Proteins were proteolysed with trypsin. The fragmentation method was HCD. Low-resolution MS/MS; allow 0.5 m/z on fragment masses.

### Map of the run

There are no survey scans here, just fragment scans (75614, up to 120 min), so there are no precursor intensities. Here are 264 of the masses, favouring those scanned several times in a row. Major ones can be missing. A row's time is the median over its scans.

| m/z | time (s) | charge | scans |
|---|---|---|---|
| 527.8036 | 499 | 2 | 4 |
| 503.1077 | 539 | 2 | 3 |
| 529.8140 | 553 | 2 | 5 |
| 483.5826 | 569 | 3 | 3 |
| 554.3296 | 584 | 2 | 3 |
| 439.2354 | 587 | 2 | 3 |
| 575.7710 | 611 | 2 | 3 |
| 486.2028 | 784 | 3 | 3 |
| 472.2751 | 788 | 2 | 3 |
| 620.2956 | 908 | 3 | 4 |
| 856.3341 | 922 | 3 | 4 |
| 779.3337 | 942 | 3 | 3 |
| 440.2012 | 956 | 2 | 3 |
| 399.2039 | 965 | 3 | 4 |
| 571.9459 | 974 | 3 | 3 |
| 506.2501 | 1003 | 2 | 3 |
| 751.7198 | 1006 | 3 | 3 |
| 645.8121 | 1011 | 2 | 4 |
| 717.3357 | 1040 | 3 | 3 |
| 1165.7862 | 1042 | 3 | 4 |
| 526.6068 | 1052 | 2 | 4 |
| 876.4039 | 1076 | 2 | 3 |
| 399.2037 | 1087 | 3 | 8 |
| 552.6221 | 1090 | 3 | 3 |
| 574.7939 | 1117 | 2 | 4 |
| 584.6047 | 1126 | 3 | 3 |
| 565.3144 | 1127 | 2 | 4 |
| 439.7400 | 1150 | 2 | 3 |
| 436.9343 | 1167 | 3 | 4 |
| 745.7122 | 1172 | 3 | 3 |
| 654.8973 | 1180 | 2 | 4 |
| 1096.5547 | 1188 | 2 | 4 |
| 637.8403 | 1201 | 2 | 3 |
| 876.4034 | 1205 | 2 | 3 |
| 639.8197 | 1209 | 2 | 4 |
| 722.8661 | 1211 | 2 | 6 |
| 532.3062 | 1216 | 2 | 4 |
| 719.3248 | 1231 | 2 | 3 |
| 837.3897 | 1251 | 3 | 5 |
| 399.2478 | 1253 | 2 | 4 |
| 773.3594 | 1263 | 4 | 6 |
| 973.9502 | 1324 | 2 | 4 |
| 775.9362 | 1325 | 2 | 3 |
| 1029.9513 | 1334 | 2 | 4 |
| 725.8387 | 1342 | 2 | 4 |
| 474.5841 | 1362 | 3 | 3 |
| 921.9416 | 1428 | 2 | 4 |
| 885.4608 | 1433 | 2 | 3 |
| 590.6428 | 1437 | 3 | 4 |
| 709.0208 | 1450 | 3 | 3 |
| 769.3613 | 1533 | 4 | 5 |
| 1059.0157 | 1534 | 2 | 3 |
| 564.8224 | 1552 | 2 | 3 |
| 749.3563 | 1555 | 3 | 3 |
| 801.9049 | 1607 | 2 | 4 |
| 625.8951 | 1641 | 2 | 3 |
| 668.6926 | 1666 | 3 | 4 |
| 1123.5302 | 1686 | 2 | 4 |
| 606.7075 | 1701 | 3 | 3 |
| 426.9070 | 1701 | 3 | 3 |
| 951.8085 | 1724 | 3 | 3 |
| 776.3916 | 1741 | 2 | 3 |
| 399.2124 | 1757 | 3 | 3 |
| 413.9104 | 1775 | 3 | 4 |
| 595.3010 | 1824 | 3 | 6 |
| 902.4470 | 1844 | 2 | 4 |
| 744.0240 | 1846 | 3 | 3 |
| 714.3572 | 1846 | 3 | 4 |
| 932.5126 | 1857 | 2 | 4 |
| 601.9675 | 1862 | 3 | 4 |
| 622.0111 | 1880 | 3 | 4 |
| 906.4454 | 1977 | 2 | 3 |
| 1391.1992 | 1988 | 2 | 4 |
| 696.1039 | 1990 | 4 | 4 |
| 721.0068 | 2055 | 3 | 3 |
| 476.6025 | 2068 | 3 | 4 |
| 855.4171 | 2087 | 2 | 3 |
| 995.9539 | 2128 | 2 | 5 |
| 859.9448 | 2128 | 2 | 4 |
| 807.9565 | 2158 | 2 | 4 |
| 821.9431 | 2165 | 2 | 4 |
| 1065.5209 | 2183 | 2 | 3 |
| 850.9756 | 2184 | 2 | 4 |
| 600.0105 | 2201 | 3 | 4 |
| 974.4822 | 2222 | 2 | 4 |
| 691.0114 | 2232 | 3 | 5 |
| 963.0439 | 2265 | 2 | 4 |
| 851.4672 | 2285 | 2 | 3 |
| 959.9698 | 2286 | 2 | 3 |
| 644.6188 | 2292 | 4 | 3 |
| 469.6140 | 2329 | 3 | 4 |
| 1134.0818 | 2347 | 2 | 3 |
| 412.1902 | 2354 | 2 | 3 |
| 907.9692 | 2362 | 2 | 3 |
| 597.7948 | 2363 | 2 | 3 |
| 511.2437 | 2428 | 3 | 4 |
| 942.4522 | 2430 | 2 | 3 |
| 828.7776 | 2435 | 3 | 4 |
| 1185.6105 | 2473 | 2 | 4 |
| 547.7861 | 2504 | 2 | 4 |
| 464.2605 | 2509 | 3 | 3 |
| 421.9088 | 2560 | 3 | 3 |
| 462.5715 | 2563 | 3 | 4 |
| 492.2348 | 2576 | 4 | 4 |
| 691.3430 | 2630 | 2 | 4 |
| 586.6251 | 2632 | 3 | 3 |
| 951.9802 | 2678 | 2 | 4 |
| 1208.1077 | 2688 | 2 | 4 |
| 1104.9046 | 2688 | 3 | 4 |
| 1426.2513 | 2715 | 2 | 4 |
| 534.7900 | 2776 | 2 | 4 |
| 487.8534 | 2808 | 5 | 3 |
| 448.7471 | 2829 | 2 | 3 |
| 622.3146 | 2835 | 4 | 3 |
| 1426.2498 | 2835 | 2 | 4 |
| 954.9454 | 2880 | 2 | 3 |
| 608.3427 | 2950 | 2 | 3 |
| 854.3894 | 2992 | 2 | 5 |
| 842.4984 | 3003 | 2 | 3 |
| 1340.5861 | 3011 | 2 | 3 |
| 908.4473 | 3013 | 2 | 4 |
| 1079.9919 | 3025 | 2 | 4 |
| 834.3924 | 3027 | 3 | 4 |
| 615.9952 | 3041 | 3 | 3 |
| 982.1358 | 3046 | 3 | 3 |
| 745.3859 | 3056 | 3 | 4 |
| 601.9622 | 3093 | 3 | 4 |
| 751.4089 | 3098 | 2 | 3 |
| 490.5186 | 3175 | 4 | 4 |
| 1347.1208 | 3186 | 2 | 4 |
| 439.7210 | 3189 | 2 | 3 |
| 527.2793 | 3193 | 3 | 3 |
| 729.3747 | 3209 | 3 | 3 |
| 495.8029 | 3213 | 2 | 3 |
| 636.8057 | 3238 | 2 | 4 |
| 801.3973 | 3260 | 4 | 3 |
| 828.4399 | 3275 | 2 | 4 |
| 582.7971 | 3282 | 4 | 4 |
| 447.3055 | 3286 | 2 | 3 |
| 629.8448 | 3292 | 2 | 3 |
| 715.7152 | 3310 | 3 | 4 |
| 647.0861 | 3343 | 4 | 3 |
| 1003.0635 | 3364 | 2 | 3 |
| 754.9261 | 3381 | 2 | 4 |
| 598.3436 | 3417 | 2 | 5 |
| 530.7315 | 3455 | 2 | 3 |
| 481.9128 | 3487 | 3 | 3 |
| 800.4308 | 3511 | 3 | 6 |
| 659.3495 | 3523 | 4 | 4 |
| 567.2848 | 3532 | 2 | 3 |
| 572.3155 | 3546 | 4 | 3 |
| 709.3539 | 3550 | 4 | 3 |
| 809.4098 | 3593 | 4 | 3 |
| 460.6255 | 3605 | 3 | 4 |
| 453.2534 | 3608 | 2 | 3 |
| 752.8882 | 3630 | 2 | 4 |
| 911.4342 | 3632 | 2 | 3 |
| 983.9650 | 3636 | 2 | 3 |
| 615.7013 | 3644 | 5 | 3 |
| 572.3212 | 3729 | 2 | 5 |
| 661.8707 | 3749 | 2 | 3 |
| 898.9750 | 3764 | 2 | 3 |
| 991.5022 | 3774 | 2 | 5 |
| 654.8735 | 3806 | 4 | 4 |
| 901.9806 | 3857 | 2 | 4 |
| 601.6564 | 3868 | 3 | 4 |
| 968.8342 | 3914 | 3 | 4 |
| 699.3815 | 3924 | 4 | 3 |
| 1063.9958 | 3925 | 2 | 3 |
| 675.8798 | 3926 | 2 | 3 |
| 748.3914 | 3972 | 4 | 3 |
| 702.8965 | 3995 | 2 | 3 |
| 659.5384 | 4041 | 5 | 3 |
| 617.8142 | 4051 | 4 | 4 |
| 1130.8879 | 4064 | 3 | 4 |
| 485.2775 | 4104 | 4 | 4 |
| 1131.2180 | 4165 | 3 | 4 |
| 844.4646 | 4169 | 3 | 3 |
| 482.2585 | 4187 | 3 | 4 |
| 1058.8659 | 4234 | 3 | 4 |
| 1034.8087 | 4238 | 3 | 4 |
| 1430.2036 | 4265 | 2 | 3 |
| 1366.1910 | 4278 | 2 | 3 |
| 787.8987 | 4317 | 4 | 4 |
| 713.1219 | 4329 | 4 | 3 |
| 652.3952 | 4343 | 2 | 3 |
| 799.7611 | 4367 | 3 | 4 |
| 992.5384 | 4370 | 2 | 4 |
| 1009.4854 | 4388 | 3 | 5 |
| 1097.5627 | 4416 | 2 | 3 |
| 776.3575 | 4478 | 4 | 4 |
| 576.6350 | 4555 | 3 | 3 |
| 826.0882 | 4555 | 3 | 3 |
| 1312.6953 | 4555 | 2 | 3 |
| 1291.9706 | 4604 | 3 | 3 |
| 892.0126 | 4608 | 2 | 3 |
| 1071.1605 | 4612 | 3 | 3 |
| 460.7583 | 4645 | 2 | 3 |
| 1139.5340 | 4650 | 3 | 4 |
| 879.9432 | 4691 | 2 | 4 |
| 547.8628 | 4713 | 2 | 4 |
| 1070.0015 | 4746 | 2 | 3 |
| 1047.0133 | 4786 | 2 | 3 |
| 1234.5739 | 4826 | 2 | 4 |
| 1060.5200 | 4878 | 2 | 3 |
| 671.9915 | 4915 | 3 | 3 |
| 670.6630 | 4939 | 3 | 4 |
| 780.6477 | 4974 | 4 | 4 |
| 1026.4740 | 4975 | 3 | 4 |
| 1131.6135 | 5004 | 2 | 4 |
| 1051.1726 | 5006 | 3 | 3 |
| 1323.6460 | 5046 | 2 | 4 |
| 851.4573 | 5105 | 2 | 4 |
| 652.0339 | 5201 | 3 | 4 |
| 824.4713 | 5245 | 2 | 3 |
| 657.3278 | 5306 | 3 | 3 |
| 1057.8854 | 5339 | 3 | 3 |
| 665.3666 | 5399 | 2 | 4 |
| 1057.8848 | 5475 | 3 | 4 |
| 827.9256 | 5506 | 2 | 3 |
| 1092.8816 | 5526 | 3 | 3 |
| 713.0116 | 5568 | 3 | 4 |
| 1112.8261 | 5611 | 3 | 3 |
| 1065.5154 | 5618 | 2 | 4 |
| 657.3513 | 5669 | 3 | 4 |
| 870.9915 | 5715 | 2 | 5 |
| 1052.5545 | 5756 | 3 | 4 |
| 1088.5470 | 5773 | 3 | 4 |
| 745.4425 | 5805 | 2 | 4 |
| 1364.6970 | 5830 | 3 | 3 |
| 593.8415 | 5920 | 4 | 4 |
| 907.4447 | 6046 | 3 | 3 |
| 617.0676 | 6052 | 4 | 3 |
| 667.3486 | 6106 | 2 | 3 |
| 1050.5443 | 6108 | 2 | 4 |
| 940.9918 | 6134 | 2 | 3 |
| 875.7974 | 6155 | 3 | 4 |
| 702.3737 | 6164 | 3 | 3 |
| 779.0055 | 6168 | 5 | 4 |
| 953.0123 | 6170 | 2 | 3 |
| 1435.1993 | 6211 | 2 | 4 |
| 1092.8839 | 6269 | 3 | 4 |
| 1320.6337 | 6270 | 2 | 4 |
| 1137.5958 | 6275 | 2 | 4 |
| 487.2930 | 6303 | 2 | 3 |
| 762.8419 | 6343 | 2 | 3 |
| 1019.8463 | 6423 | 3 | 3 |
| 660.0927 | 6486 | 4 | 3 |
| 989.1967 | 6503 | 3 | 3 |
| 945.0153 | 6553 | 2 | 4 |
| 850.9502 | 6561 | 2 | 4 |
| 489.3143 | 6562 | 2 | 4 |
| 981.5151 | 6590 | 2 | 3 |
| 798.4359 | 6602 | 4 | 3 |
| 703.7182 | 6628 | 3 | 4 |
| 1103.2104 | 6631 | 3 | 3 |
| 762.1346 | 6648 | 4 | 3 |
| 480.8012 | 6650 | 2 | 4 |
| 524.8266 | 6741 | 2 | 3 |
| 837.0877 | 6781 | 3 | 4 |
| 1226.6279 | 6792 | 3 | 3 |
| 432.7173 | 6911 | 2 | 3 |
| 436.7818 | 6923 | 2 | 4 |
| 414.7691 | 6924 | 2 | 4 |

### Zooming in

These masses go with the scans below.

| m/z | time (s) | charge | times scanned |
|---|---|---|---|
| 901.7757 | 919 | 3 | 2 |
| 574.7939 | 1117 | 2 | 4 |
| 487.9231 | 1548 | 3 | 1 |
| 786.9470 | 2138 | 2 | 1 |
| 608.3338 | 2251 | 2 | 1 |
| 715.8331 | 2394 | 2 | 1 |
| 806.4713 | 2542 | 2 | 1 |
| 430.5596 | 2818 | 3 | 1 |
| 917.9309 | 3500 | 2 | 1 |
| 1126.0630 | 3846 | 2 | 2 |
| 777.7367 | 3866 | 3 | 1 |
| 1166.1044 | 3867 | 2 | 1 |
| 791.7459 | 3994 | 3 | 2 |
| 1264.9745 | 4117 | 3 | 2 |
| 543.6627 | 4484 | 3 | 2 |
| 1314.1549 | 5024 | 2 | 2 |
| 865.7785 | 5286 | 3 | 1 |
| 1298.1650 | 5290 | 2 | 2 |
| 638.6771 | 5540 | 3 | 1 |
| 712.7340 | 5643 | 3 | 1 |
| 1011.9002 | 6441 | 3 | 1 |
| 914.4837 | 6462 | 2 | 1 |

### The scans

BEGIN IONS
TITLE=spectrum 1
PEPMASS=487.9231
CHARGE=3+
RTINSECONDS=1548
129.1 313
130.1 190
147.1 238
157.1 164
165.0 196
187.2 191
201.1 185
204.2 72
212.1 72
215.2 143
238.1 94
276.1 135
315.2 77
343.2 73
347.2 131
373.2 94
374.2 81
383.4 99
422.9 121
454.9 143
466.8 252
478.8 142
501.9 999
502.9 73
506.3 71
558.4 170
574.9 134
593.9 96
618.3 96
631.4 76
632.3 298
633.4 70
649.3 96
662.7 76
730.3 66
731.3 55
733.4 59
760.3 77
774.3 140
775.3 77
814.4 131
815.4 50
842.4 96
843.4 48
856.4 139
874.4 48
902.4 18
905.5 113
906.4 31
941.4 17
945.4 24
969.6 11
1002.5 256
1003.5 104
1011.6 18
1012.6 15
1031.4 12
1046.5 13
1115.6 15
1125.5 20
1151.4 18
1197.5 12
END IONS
Ions assigned: 129.1 -> y1-H2O+, 147.1 -> y1+, 276.1 -> y2+ or b2+, 347.2 -> y3+ or b3+, 501.9 -> y9++, 558.4 -> y10++ or b10++, 593.9 -> y11++ or b11++, 774.3 -> y7+, 775.3 -> y7+ isotope, 902.4 -> b8+, 905.5 -> y8+, 906.4 -> y8+ isotope, 1002.5 -> y9+, 1003.5 -> y9+ isotope
Match: M(+15.99)QAIPMTLRGAEK
Estimated confidence: firm

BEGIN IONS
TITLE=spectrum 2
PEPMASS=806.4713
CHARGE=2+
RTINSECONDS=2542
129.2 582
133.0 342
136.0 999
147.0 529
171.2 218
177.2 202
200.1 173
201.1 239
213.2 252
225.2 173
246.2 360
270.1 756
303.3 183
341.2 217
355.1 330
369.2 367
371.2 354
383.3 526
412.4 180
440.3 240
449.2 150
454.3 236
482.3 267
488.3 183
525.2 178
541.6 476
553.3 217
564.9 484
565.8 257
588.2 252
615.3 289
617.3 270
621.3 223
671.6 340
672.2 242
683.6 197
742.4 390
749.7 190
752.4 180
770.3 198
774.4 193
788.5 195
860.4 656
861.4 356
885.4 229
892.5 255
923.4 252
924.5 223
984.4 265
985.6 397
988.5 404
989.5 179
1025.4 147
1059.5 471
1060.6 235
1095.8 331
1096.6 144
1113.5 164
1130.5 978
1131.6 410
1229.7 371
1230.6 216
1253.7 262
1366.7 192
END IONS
Ions assigned: 147.0 -> y1+, 171.2 -> b2+, 246.2 -> y2+, 270.1 -> b3+, 341.2 -> y3-H2O+, 383.3 -> b4+, 454.3 -> a5+, 482.3 -> b5+, 488.3 -> y4+, 553.3 -> b6+, 615.3 -> y12++, 617.3 -> y5+, 752.4 -> b8+, 860.4 -> y8+, 861.4 -> y8+ isotope, 988.5 -> y9+, 989.5 -> y9+ isotope, 1059.5 -> y10+, 1060.6 -> y10+ isotope, 1113.5 -> y11-NH3+, 1130.5 -> y11+, 1131.6 -> y11+ isotope, 1229.7 -> y12+, 1230.6 -> y12+ isotope, 1253.7 -> b13+, 1366.7 -> b14+
Match: IGVLVAAKGADEELVK
Estimated confidence: firm

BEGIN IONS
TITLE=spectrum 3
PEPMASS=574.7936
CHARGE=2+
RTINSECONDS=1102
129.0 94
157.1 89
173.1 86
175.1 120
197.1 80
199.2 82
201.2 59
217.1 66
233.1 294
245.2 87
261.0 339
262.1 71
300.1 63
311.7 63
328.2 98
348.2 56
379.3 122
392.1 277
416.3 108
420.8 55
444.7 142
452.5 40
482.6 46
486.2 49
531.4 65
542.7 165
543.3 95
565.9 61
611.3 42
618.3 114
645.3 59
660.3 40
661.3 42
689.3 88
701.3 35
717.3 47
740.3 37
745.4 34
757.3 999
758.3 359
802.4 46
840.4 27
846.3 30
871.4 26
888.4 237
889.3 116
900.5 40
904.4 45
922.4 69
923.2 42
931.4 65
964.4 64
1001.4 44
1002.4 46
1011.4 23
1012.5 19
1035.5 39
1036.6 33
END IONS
Ions assigned: 157.1 -> y1-H2O+, 175.1 -> y1+, 233.1 -> a2+, 261.0 -> b2+, 379.3 -> y6++, 392.1 -> b3+, 416.3 -> y3+, 444.7 -> y7++, 531.4 -> y4+, 565.9 -> p-H2O++, 618.3 -> b5+, 660.3 -> y5+, 740.3 -> y6-NH3+, 757.3 -> y6+, 758.3 -> y6+ isotope, 871.4 -> y7-NH3+, 888.4 -> y7+, 889.3 -> y7+ isotope, 1001.4 -> y8+
Match: M(+15.99)LMPEDKIR
Estimated confidence: firm

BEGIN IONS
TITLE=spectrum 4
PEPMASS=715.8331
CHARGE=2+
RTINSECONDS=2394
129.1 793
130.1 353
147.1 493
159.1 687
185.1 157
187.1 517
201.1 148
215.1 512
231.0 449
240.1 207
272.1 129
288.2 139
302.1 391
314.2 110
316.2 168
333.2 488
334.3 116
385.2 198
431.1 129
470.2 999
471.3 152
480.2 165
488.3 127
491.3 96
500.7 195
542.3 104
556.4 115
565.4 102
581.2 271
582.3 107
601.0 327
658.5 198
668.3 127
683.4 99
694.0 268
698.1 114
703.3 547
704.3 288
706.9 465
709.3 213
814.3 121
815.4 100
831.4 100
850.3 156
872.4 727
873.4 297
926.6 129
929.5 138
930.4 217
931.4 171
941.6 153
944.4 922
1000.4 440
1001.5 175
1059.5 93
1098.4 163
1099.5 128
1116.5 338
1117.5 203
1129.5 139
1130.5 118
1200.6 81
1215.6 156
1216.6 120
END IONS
Ions assigned: 129.1 -> y1-H2O+, 147.1 -> y1+, 159.1 -> Imm-W, 231.0 -> b2+, 302.1 -> b3+, 316.2 -> y2-NH3+, 333.2 -> y2+, 431.1 -> b4+, 480.2 -> y3+, 500.7 -> y7++, 565.4 -> y8++, 581.2 -> y4+, 582.3 -> y4+ isotope, 601.0 -> y9++, 658.5 -> y10++, 706.9 -> p-H2O++, 709.3 -> y5+, 850.3 -> b7+, 872.4 -> y6+, 873.4 -> y6+ isotope, 1000.4 -> y7+, 1001.5 -> y7+ isotope, 1098.4 -> b9+, 1099.5 -> b9+ isotope, 1129.5 -> y8+, 1130.5 -> y8+ isotope, 1200.6 -> y9+
Match: DDAEKYQTFWK
Estimated confidence: firm

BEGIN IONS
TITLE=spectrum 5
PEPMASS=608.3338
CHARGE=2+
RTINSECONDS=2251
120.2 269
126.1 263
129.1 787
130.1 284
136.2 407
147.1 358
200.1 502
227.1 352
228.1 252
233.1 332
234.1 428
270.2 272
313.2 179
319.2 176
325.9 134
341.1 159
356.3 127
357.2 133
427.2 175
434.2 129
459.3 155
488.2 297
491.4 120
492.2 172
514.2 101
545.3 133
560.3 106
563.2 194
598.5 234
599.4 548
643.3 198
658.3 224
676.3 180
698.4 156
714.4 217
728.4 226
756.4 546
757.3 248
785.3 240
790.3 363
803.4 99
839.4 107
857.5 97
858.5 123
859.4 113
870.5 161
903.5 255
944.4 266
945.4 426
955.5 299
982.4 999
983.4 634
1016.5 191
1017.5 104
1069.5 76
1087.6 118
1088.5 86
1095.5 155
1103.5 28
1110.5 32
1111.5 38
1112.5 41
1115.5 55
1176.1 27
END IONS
Ions assigned: 129.1 -> y1-H2O+, 147.1 -> y1+, 200.1 -> b2+, 234.1 -> y2+, 313.2 -> b3+, 434.2 -> y4+, 545.3 -> y5-H2O+, 563.2 -> y5+, 599.4 -> p-H2O++, 658.3 -> y6-H2O+, 676.3 -> y6+, 790.3 -> y7+, 903.5 -> y8+, 982.4 -> b9+, 983.4 -> b9+ isotope, 1016.5 -> y9+, 1017.5 -> y9+ isotope, 1087.6 -> y10+, 1088.5 -> y10+ isotope
Match: QALLNLEAESK
Estimated confidence: firm

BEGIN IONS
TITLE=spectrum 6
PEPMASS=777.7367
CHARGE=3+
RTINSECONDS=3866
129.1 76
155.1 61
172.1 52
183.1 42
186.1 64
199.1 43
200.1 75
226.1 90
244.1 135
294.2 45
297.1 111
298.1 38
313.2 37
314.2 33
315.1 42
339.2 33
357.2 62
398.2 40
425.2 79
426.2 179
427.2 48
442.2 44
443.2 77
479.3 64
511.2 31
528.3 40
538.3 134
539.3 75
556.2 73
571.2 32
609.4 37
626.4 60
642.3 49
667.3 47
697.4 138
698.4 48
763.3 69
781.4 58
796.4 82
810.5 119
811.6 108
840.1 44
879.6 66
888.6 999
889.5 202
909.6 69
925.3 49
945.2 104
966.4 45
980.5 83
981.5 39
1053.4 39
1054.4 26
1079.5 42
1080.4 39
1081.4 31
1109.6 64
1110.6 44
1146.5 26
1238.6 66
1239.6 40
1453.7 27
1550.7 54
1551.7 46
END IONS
Ions assigned: 129.1 -> y1-H2O+, 172.1 -> a2+, 183.1 -> b2-NH3+, 200.1 -> b2+, 294.2 -> y2+, 297.1 -> b3-NH3+, 425.2 -> b4-H2O+, 426.2 -> b4-NH3+, 427.2 -> b4-NH3+ isotope, 443.2 -> b4+, 479.3 -> y4+, 538.3 -> b5-H2O+ or b11-H2O++, 556.2 -> b5+, 609.4 -> y5-NH3+, 626.4 -> y5+, 697.4 -> y6+, 698.4 -> y6+ isotope, 763.3 -> b8-H2O+, 781.4 -> b8+, 810.5 -> y7+, 840.1 -> y16++, 888.6 -> y17++, 909.6 -> y8+, 945.2 -> y18++, 980.5 -> y9+, 981.5 -> y9+ isotope, 1109.6 -> y10+, 1110.6 -> y10+ isotope, 1238.6 -> y11+, 1239.6 -> y11+ isotope, 1453.7 -> y13+, 1550.7 -> y14+, 1551.7 -> y14+ isotope
Match: QANELPGAPSQEEAVIAFGKFK
Estimated confidence: firm

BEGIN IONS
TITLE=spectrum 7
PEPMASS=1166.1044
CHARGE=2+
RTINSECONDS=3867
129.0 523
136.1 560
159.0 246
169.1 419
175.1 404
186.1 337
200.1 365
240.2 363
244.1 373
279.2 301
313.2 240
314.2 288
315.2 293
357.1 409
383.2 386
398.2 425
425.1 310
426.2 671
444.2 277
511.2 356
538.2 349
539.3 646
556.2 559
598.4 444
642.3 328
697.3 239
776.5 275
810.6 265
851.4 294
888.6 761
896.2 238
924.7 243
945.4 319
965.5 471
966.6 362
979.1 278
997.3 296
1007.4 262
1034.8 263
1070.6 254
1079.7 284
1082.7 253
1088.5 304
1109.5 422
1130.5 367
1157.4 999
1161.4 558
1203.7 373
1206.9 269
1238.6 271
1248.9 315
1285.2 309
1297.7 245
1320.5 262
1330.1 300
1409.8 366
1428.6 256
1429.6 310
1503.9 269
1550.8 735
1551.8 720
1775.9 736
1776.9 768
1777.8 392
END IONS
The same neutral mass as scan 6, in a different charge state and at about the same time. Shared peaks include that scan's b2+, b5+, y6+, y7+, y10+, y11+, y14+ and y17++.
Ions assigned: 129.0 -> y1-H2O+, 200.1 -> b2+, 314.2 -> b3+, 425.1 -> b4-H2O+, 426.2 -> b4-NH3+, 538.2 -> b5-H2O+, 556.2 -> b5+, 697.3 -> y6+, 810.6 -> y7+, 888.6 -> y17++, 965.5 -> b10+, 966.6 -> b10+ isotope, 1109.5 -> y10+, 1157.4 -> p-H2O++, 1238.6 -> y11+, 1550.8 -> y14+, 1551.8 -> y14+ isotope, 1775.9 -> y17+, 1776.9 -> y17+ isotope
Match: QANELPGAPSQEEAVIAFGKFK
Estimated confidence: good

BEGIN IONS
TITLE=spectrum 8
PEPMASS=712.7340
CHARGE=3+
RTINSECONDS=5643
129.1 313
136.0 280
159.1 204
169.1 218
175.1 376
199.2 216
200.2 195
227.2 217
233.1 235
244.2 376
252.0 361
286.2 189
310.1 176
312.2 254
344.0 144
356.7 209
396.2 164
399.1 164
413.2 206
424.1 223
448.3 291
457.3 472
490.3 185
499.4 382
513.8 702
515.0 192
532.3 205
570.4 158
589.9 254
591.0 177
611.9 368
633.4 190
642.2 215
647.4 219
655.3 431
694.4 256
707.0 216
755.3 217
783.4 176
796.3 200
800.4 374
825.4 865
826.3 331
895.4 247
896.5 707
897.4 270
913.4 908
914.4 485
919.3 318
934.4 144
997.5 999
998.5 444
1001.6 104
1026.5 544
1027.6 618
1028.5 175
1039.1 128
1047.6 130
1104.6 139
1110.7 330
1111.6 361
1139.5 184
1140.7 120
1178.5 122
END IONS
Ions assigned: 159.1 -> b2+, 175.1 -> y1+, 312.2 -> y2+, 356.7 -> y6++, 413.2 -> y7++, 424.1 -> y3-NH3+, 457.3 -> b9++, 499.4 -> y9++, 513.8 -> b10++, 570.4 -> b11++, 647.4 -> b13-H2O++, 655.3 -> y5+, 707.0 -> p-H2O+++, 800.4 -> b8+, 825.4 -> y7+, 826.3 -> y7+ isotope, 895.4 -> b9-H2O+, 896.5 -> y8+, 897.4 -> y8+ isotope, 913.4 -> b9+, 914.4 -> b9+ isotope, 997.5 -> y9+, 998.5 -> y9+ isotope, 1026.5 -> b10+, 1110.7 -> y10+, 1139.5 -> b11+
Match: SAN(+0.98)KGMPILLLTALGTIEHR
Estimated confidence: good

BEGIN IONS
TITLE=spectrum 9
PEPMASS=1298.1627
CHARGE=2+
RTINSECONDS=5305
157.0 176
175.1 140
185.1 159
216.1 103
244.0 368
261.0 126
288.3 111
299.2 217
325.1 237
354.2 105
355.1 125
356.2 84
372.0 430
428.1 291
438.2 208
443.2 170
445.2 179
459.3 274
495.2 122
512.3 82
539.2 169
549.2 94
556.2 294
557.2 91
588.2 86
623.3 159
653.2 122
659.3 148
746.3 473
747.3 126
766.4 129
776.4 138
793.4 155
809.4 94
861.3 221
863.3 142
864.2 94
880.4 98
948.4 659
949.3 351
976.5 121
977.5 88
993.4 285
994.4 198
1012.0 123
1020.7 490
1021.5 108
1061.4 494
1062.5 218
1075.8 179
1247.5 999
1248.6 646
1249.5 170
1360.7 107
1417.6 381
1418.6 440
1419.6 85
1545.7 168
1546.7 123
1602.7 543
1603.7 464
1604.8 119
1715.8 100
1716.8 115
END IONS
Ions assigned: 157.0 -> a2+ or y1-H2O+, 175.1 -> y1+, 185.1 -> b2+, 288.3 -> y2+, 299.2 -> b3+, 428.1 -> b4+, 459.3 -> y4+, 539.2 -> b5-NH3+, 556.2 -> b5+, 557.2 -> b5+ isotope, 588.2 -> y5+, 653.2 -> b6+, 659.3 -> y6+, 746.3 -> y7+, 747.3 -> y7+ isotope, 766.4 -> b7+, 861.3 -> y8+, 863.3 -> b8-NH3+, 864.2 -> b8-NH3+ isotope, 880.4 -> b8+, 948.4 -> y9+, 949.3 -> y9+ isotope, 976.5 -> b9-NH3+, 977.5 -> b9-NH3+ isotope, 993.4 -> b9+, 994.4 -> b9+ isotope, 1020.7 -> y19++, 1061.4 -> y10+, 1062.5 -> y10+ isotope, 1247.5 -> y11+, 1248.6 -> y11+ isotope, 1360.7 -> y12+, 1417.6 -> y13+, 1545.7 -> y14+, 1546.7 -> y14+ isotope, 1602.7 -> y15+, 1603.7 -> y15+ isotope, 1715.8 -> y16+, 1716.8 -> b16-H2O+
Match: AINEQPLNLGQGIWLSDSAEGNLR
Estimated confidence: firm

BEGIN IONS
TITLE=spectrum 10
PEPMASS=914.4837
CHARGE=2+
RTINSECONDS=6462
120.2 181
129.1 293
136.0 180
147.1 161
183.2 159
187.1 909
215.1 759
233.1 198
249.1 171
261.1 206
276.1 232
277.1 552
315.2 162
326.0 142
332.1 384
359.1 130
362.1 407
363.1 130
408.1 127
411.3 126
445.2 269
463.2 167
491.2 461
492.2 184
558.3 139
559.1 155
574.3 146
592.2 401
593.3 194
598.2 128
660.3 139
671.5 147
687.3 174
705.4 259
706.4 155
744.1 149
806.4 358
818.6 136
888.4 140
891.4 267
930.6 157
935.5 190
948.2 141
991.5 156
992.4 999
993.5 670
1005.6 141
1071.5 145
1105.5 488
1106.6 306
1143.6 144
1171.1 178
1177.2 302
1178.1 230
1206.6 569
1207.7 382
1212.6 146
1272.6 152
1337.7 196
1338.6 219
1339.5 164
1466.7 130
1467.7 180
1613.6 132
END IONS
Ions assigned: 120.2 -> Imm-F, 129.1 -> y1-H2O+, 147.1 -> y1+, 187.1 -> a2+, 215.1 -> b2+, 332.1 -> y3+, 362.1 -> b3+, 363.1 -> b3+ isotope, 445.2 -> y4+, 463.2 -> a4+, 491.2 -> b4+, 492.2 -> b4+ isotope, 574.3 -> y5-H2O+, 592.2 -> y5+, 593.3 -> y5+ isotope, 660.3 -> y12-H2O++, 687.3 -> y6-H2O+, 705.4 -> y6+, 706.4 -> y6+ isotope, 806.4 -> y7+, 935.5 -> y8+, 992.4 -> y9+, 993.5 -> y9+ isotope, 1105.5 -> y10+, 1106.6 -> y10+ isotope, 1206.6 -> y11+, 1207.7 -> y11+ isotope, 1337.7 -> y12+, 1466.7 -> y13+, 1613.6 -> y14+
Match: TLFEMTLGETLFLNAK
Estimated confidence: firm

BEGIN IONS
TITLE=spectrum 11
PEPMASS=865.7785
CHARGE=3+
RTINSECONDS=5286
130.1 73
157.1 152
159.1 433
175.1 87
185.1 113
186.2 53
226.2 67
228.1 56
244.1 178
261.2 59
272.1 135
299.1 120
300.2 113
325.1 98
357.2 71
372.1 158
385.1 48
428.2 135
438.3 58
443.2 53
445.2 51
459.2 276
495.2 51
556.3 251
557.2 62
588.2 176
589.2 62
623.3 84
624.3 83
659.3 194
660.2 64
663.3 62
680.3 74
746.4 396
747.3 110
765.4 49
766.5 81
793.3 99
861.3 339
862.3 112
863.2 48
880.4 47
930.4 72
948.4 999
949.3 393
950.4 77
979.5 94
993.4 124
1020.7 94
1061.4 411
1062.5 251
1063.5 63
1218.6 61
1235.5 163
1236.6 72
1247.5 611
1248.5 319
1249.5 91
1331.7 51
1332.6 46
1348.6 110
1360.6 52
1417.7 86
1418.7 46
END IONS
The same neutral mass as scan 9, in a different charge state and at about the same time. Recurring here: that scan's y7+, y8+, y9+, y10+, y11+, y12+, y13+ and y19++.
Ions assigned: 157.1 -> a2+, 159.1 -> Imm-W, 175.1 -> y1+, 185.1 -> b2+, 299.1 -> b3+, 385.1 -> y3-NH3+, 428.2 -> b4+, 459.2 -> y4+, 556.3 -> b5+, 557.2 -> b5+ isotope, 588.2 -> y5+, 589.2 -> y5+ isotope, 659.3 -> y6+, 660.2 -> y6+ isotope, 746.4 -> y7+, 747.3 -> y7+ isotope, 766.5 -> b7+, 793.3 -> y15-NH3++ or y15-H2O++, 861.3 -> y8+, 862.3 -> y8+ isotope, 880.4 -> b8+, 930.4 -> y9-H2O+, 948.4 -> y9+, 949.3 -> y9+ isotope, 993.4 -> b9+, 1020.7 -> y19++, 1061.4 -> y10+, 1062.5 -> y10+ isotope, 1218.6 -> b12-NH3+, 1235.5 -> b12+, 1236.6 -> b12+ isotope, 1247.5 -> y11+, 1248.5 -> y11+ isotope, 1331.7 -> b13-NH3+, 1332.6 -> b13-NH3+ isotope, 1348.6 -> b13+, 1360.6 -> y12+, 1417.7 -> y13+, 1418.7 -> y13+ isotope
Match: AINEQPLNLGQGIWLSDSAEGNLR
Estimated confidence: firm

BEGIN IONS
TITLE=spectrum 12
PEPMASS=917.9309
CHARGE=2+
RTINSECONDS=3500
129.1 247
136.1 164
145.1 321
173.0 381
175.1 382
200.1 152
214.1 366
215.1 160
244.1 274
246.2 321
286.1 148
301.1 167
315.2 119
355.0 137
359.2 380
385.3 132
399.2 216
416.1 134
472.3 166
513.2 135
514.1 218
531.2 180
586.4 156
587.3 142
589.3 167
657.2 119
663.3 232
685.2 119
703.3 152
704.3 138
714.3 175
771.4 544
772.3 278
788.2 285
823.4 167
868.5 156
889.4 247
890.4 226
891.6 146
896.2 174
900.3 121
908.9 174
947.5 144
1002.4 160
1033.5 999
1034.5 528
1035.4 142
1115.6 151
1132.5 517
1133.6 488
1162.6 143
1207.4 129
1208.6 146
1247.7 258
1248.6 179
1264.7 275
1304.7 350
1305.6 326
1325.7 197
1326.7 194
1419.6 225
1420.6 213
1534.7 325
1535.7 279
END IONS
Ions assigned: 145.1 -> a2+, 173.0 -> b2+, 175.1 -> y1+, 246.2 -> y2+, 301.1 -> b3+, 359.2 -> y3+, 399.2 -> b4-NH3+, 416.1 -> b4+, 472.3 -> y4+, 513.2 -> b5-H2O+, 514.1 -> b5-NH3+, 531.2 -> b5+, 586.4 -> y5+, 685.2 -> b7-H2O+, 703.3 -> b7+, 714.3 -> y6+, 771.4 -> y7+, 772.3 -> y7+ isotope, 900.3 -> b9-NH3+, 908.9 -> p-H2O++, 1033.5 -> y9+, 1034.5 -> y9+ isotope, 1132.5 -> y10+, 1247.7 -> y11+, 1248.6 -> y11+ isotope, 1304.7 -> y12+, 1305.6 -> y12+ isotope, 1419.6 -> y13+, 1420.6 -> y13+ isotope, 1534.7 -> y14+, 1535.7 -> y14+ isotope
Match: TAQDN(+0.98)GDVDFGQNLIAR
Estimated confidence: firm

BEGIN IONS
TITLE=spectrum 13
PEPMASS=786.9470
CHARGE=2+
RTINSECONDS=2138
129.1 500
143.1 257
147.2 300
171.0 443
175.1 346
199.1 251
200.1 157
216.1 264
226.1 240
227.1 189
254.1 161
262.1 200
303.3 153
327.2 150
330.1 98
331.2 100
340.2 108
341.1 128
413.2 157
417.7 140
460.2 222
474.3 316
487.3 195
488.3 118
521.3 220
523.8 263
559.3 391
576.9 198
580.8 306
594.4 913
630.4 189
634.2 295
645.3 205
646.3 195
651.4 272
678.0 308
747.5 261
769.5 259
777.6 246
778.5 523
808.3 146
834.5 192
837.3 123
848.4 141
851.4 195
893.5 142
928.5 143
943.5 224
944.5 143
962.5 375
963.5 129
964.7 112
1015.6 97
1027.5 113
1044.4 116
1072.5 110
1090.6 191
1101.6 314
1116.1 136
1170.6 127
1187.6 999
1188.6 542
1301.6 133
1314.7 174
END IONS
Ions assigned: 143.1 -> a2+, 171.0 -> b2+, 175.1 -> y1+, 254.1 -> b3-H2O+, 303.3 -> y2+, 487.3 -> y4+, 594.4 -> y10++, 634.2 -> y5+, 651.4 -> y11++, 747.5 -> y6+, 808.3 -> b8-H2O+, 848.4 -> y7+, 962.5 -> y8+, 963.5 -> y8+ isotope, 1090.6 -> y9+, 1170.6 -> y10-NH3+, 1187.6 -> y10+, 1188.6 -> y10+ isotope, 1301.6 -> y11+
Match: AVTNPQNTLFAIKR
Estimated confidence: firm

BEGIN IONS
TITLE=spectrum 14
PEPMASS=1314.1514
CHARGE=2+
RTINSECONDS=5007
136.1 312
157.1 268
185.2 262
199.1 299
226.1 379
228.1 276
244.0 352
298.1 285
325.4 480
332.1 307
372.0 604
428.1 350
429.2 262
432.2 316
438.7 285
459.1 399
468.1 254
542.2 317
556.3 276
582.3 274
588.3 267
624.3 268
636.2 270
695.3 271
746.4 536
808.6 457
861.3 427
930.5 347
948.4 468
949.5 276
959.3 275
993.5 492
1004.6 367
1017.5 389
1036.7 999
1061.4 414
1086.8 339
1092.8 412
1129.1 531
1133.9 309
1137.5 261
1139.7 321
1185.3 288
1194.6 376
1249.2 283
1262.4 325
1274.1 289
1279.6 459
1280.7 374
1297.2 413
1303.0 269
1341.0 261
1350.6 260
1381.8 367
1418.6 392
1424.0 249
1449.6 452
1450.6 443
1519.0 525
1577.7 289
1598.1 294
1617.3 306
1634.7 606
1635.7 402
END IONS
Against scan 11, the neutral mass is about 31.97 Da heavier. The peaks in common include scan 11's b5+, b9+, y4+, y5+, y7+, y8+, y9+ and y10+. Moved by the same mass, divided by the ion's charge: that scan's y11+ to 1279.6, y13+ to 1449.6, y19++ to 1036.7.
Ions assigned: 157.1 -> a2+ or y1-H2O+, 185.2 -> b2+, 428.1 -> b4+, 459.1 -> y4+, 556.3 -> b5+, 588.3 -> y5+, 636.2 -> b6-NH3+, 746.4 -> y7+, 861.3 -> y8+, 948.4 -> y9+, 949.5 -> y9+ isotope, 993.5 -> b9+, 1036.7 -> y19++, 1061.4 -> y10+, 1279.6 -> y11+, 1280.7 -> y11+ isotope, 1449.6 -> y13+, 1450.6 -> y13+ isotope, 1577.7 -> y14+, 1634.7 -> y15+, 1635.7 -> y15+ isotope
Match: AINEQPLNLGQGIW(+31.99)LSDSAEGNLR
Estimated confidence: good

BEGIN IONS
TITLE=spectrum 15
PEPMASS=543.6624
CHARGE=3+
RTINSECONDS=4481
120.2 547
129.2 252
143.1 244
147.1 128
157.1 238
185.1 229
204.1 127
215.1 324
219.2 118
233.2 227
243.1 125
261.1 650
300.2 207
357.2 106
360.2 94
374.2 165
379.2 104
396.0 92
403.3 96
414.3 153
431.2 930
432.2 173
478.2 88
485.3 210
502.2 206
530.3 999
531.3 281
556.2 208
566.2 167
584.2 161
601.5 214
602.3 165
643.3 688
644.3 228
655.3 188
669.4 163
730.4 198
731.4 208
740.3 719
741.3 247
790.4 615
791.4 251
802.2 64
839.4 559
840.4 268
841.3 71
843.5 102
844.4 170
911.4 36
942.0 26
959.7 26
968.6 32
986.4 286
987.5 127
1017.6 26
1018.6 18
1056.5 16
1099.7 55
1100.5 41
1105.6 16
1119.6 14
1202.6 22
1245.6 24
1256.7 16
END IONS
Ions assigned: 120.2 -> Imm-F, 147.1 -> y1+, 157.1 -> a2+, 185.1 -> b2+, 204.1 -> y2+, 243.1 -> y3-H2O+, 261.1 -> y3+, 357.2 -> y4-NH3+, 374.2 -> y4+, 396.0 -> y8++, 431.2 -> y5+, 432.2 -> y5+ isotope, 530.3 -> y6+, 531.3 -> y6+ isotope, 566.2 -> y12++, 643.3 -> y7+, 644.3 -> y7+ isotope, 669.4 -> b7+, 740.3 -> b8+, 741.3 -> b8+ isotope, 790.4 -> y8+, 791.4 -> y8+ isotope, 839.4 -> b9+, 840.4 -> b9+ isotope, 968.6 -> b10-H2O+, 986.4 -> b10+, 987.5 -> b10+ isotope, 1017.6 -> y11+, 1018.6 -> y11+ isotope, 1099.7 -> b11+, 1100.5 -> b11+ isotope, 1245.6 -> y13+
Match: AIAKDLGAVFLVGIGGK
Estimated confidence: firm

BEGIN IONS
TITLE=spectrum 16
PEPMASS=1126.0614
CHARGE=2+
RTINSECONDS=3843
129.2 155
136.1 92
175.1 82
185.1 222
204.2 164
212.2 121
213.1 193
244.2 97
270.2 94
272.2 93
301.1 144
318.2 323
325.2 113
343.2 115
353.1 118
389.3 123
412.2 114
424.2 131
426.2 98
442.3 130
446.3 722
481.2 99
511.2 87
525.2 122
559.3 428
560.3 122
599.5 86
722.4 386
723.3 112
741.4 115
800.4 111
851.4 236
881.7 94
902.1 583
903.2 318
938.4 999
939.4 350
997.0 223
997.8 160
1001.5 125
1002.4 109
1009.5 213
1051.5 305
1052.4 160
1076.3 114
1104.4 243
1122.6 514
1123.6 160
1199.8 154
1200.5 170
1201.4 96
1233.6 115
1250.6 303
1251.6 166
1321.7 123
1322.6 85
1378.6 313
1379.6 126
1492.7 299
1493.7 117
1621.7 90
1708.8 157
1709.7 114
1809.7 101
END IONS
Ions assigned: 136.1 -> Imm-Y, 185.1 -> a2+, 204.2 -> y2+, 213.1 -> b2+, 270.2 -> b3+, 301.1 -> y3-NH3+, 318.2 -> y3+, 343.2 -> a4+, 353.1 -> b4-H2O+, 389.3 -> y4+, 424.2 -> b5-H2O+, 442.3 -> b5+, 446.3 -> y5+, 525.2 -> b6-H2O+, 559.3 -> y6+, 560.3 -> y6+ isotope, 722.4 -> y7+, 723.3 -> y7+ isotope, 741.4 -> b8-H2O+, 851.4 -> y8+, 938.4 -> y9+, 939.4 -> y9+ isotope, 1001.5 -> b11+, 1051.5 -> y10+, 1052.4 -> y10+ isotope, 1122.6 -> y11+, 1123.6 -> y11+ isotope, 1200.5 -> b13+, 1201.4 -> b13+ isotope, 1233.6 -> y12-NH3+, 1250.6 -> y12+, 1251.6 -> y12+ isotope, 1321.7 -> y13+, 1322.6 -> y13+ isotope, 1378.6 -> y14+, 1379.6 -> y14+ isotope, 1492.7 -> y15+, 1493.7 -> y15+ isotope, 1621.7 -> y16+, 1708.8 -> y17+, 1709.7 -> y17+ isotope, 1809.7 -> y18+
Match: VIGTATSENGAQAISEYLGANGK
Estimated confidence: firm

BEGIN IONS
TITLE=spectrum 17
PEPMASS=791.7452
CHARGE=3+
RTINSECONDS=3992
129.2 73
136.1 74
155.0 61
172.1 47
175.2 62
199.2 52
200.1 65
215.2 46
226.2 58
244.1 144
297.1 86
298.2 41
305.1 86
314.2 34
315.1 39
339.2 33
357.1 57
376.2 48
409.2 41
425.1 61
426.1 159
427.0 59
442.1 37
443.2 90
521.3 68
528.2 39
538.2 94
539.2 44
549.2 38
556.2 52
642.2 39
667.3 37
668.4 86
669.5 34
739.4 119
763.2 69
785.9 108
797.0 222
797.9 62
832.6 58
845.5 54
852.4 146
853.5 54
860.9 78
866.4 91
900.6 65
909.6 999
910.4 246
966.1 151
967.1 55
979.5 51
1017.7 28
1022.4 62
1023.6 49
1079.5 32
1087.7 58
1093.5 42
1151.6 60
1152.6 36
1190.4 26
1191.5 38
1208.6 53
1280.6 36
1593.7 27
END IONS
Compared with scan 7, the neutral mass is about 42.02 Da heavier. Shared peaks include scan 7's b2+, b3+ and b5+. Moved by the same mass, divided by the ion's charge: that scan's y6+ to 739.4, y7+ to 852.4, y10+ to 1151.6, y11+ to 1280.6, y17++ to 909.6.
Ions assigned: 129.2 -> y1-H2O+, 172.1 -> a2+, 200.1 -> b2+, 297.1 -> b3-NH3+, 314.2 -> b3+, 425.1 -> b4-H2O+, 426.1 -> b4-NH3+, 427.0 -> b4-NH3+ isotope, 443.2 -> b4+, 521.3 -> y4+, 528.2 -> a5+, 538.2 -> b5-H2O+ or b11-H2O++, 556.2 -> b5+, 667.3 -> b13-H2O++, 668.4 -> y5+, 669.5 -> y5+ isotope, 739.4 -> y6+, 785.9 -> p-H2O+++, 797.0 -> y14++, 832.6 -> y15++, 852.4 -> y7+, 860.9 -> y16++, 909.6 -> y17++, 966.1 -> y18++, 1087.7 -> y20++, 1093.5 -> b11+, 1151.6 -> y10+, 1152.6 -> y10+ isotope, 1280.6 -> y11+
Match: QANELPGAPSQEEAVIAFGK(+42.01)FK
Estimated confidence: tentative
Other possibilities: QANELPGAPSQEEAVIAFGKFK(+42.01) - speculative
Localization is not certain.

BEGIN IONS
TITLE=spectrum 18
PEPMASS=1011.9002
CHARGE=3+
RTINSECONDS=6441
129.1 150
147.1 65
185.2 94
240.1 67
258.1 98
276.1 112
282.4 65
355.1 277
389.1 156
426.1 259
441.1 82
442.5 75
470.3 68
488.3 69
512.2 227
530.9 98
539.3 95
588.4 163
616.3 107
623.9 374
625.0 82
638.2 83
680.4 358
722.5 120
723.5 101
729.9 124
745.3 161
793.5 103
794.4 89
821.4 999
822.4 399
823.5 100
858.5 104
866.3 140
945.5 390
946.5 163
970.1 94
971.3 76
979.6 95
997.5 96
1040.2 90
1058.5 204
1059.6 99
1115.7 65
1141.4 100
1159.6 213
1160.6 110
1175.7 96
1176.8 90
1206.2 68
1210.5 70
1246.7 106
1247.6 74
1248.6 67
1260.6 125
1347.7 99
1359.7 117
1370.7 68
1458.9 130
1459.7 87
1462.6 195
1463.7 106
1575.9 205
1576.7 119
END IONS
Ions assigned: 129.1 -> y1-H2O+, 147.1 -> y1+, 258.1 -> y2-H2O+, 276.1 -> y2+, 389.1 -> y3+, 441.1 -> b4+, 470.3 -> y4-H2O+, 488.3 -> y4+, 512.2 -> b5+, 530.9 -> b11++, 588.4 -> b12++, 616.3 -> y5+, 623.9 -> b13++, 680.4 -> b14++, 722.5 -> b7+, 729.9 -> b15++, 745.3 -> y6+, 793.5 -> a8+, 821.4 -> b8+, 822.4 -> b8+ isotope, 858.5 -> y7+, 945.5 -> y8+, 946.5 -> y8+ isotope, 979.6 -> b20-H2O++, 1058.5 -> y9+, 1059.6 -> y9+ isotope, 1159.6 -> y10+, 1160.6 -> y10+ isotope, 1175.7 -> b12+, 1246.7 -> b13+, 1247.6 -> b13+ isotope, 1260.6 -> y11+, 1347.7 -> y12+, 1359.7 -> b14+, 1370.7 -> b27-H2O++, 1458.9 -> b15+, 1459.7 -> b15+ isotope, 1462.6 -> y13+, 1463.7 -> y13+ isotope, 1575.9 -> y14+, 1576.7 -> y14+ isotope
Match: NRAVAPLVPAADALVLDSTTLSIEQVIEK
Estimated confidence: firm

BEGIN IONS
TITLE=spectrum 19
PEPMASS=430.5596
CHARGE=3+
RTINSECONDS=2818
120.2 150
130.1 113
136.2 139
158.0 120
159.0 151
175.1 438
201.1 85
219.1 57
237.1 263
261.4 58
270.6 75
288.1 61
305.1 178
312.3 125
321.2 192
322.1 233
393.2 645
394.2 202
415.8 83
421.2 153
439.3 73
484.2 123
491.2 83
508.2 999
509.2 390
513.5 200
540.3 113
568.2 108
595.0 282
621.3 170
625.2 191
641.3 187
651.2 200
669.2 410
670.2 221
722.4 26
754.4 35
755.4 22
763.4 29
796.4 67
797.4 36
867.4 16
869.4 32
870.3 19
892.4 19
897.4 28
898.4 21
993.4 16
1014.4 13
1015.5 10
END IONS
Ions assigned: 120.2 -> Imm-F, 136.2 -> Imm-Y, 158.0 -> y1-NH3+, 175.1 -> y1+, 237.1 -> a2+, 305.1 -> y2-NH3+, 322.1 -> y2+, 393.2 -> y3+, 394.2 -> y3+ isotope, 421.2 -> b3+, 491.2 -> y4-NH3+, 508.2 -> y4+, 509.2 -> y4+ isotope, 513.5 -> y8++, 540.3 -> a4+, 568.2 -> b4+, 595.0 -> y9++, 621.3 -> y5+, 669.2 -> b5+, 670.2 -> b5+ isotope, 722.4 -> y6+, 869.4 -> y7+, 870.3 -> y7+ isotope, 897.4 -> b7+
Match: TYRFTIDAFR
Estimated confidence: firm

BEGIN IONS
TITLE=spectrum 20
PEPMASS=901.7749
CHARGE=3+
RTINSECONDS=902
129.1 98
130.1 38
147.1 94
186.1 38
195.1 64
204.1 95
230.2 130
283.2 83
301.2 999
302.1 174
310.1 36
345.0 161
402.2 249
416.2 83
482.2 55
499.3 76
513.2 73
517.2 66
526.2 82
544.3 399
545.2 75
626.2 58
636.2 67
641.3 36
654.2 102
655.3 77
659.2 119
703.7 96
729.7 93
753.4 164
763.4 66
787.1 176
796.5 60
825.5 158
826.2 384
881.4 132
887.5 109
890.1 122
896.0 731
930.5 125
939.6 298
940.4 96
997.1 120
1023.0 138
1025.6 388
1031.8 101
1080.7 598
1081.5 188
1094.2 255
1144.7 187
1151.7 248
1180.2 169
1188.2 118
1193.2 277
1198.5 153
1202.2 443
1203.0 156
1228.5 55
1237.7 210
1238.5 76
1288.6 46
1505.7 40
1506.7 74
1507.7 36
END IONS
Ions assigned: 129.1 -> y1-H2O+, 147.1 -> y1+, 186.1 -> y2-H2O+, 204.1 -> y2+, 230.2 -> b2+, 283.2 -> y3-H2O+, 301.2 -> y3+, 345.0 -> b3+, 402.2 -> y4+, 416.2 -> b4+, 499.3 -> b5-H2O+, 517.2 -> b5+, 636.2 -> b6-H2O+, 654.2 -> b6+, 703.7 -> b13++, 763.4 -> y22+++, 796.5 -> y15++, 825.5 -> b8+ or y24+++, 881.4 -> b17++, 887.5 -> y17-H2O++, 896.0 -> p-H2O+++, 997.1 -> y19++, 1025.6 -> y20++, 1094.2 -> y21++, 1144.7 -> y22++, 1151.7 -> b22++, 1180.2 -> y23++, 1193.2 -> b23-H2O++, 1202.2 -> b23++, 1228.5 -> y24-H2O++, 1237.7 -> y24++
Match: TQDATHGNSLSHRVP(+15.99)GSIGQNQTPGK
Estimated confidence: fair

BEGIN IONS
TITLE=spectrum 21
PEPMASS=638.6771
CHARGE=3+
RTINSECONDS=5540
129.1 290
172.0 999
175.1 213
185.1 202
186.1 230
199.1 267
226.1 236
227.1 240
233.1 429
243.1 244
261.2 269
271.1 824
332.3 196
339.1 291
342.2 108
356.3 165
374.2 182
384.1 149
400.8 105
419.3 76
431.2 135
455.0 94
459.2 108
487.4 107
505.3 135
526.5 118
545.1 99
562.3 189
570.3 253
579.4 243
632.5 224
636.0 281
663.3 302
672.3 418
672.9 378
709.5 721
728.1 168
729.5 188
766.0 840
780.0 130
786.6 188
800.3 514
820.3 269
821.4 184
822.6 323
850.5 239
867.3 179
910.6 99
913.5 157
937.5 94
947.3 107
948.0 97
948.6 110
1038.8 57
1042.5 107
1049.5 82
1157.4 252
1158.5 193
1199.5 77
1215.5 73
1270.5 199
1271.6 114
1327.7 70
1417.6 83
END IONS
Ions assigned: 172.0 -> b2+, 186.1 -> y2-H2O+, 243.1 -> a3+, 271.1 -> b3+, 332.3 -> y4+ or y7++, 384.1 -> b4+, 400.8 -> y8++, 431.2 -> y5+, 562.3 -> y6+, 570.3 -> y11-H2O++, 579.4 -> y11++, 636.0 -> y12++, 663.3 -> y7+, 709.5 -> y13++, 766.0 -> y14++, 800.3 -> y8+, 820.3 -> b15++, 822.6 -> y15++, 913.5 -> y9+, 1042.5 -> y10+, 1157.4 -> y11+, 1158.5 -> y11+ isotope, 1270.5 -> y12+, 1271.6 -> y12+ isotope, 1417.6 -> y13+
Match: GNVILFIDELHTMVGAGK
Estimated confidence: firm

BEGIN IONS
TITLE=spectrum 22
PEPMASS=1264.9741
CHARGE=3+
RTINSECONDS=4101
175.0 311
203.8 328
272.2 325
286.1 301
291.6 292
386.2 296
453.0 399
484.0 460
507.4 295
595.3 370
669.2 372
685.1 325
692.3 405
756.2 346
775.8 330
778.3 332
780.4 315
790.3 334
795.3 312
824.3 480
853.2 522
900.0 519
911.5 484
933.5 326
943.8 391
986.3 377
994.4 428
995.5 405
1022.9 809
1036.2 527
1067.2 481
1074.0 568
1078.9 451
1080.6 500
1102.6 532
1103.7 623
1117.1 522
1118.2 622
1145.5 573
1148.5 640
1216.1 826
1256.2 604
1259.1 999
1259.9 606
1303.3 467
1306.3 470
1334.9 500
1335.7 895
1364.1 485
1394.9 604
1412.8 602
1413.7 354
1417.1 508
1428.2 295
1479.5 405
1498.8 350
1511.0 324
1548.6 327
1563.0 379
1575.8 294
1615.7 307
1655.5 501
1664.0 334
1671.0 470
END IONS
Ions assigned: 669.2 -> y6+, 790.3 -> b7+, 853.2 -> b15++ or b25+++, 994.4 -> y9+, 1022.9 -> b19++, 1074.0 -> y23++, 1117.1 -> b21++, 1145.5 -> b22++, 1259.1 -> p-H2O+++, 1563.0 -> b31++, 1615.7 -> y32++, 1655.5 -> b33++, 1664.0 -> y33++
Match: GDFFPPERPQQ(+0.98)LPHGLGGIGMGLGPGGQPIDANHLSK
Estimated confidence: tentative
Other possibilities: GDFFPPERPQ(+0.98)QLPHGLGGIGMGLGPGGQPIDANHLSK - tentative
Localization is not certain.

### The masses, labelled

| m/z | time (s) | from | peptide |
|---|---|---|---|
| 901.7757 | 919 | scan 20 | TQDATHGNSLSHRVP(+15.99)GSIGQNQTPGK (uncertain) |
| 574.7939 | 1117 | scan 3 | M(+15.99)LMPEDKIR |
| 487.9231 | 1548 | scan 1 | M(+15.99)QAIPMTLRGAEK |
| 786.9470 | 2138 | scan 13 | AVTNPQNTLFAIKR |
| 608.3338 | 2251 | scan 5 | QALLNLEAESK |
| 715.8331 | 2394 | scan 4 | DDAEKYQTFWK |
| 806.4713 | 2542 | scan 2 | IGVLVAAKGADEELVK |
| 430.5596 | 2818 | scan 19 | TYRFTIDAFR |
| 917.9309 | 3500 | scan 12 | TAQDN(+0.98)GDVDFGQNLIAR |
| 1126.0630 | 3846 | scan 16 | VIGTATSENGAQAISEYLGANGK |
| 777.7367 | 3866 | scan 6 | QANELPGAPSQEEAVIAFGKFK |
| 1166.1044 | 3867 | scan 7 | QANELPGAPSQEEAVIAFGKFK |
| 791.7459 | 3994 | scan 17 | QANELPGAPSQEEAVIAFGK(+42.01)FK (uncertain) |
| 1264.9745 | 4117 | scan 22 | GDFFPPERPQQ(+0.98)LPHGLGGIGMGLGPGGQPIDANHLSK (only a guess) |
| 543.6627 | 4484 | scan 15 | AIAKDLGAVFLVGIGGK |
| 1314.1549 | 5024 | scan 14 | AINEQPLNLGQGIW(+31.99)LSDSAEGNLR |
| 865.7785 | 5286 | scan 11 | AINEQPLNLGQGIWLSDSAEGNLR |
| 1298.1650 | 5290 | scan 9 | AINEQPLNLGQGIWLSDSAEGNLR |
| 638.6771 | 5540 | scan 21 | GNVILFIDELHTMVGAGK |
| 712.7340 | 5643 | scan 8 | SAN(+0.98)KGMPILLLTALGTIEHR |
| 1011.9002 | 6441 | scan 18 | NRAVAPLVPAADALVLDSTTLSIEQVIEK |
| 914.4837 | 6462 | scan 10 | TLFEMTLGETLFLNAK |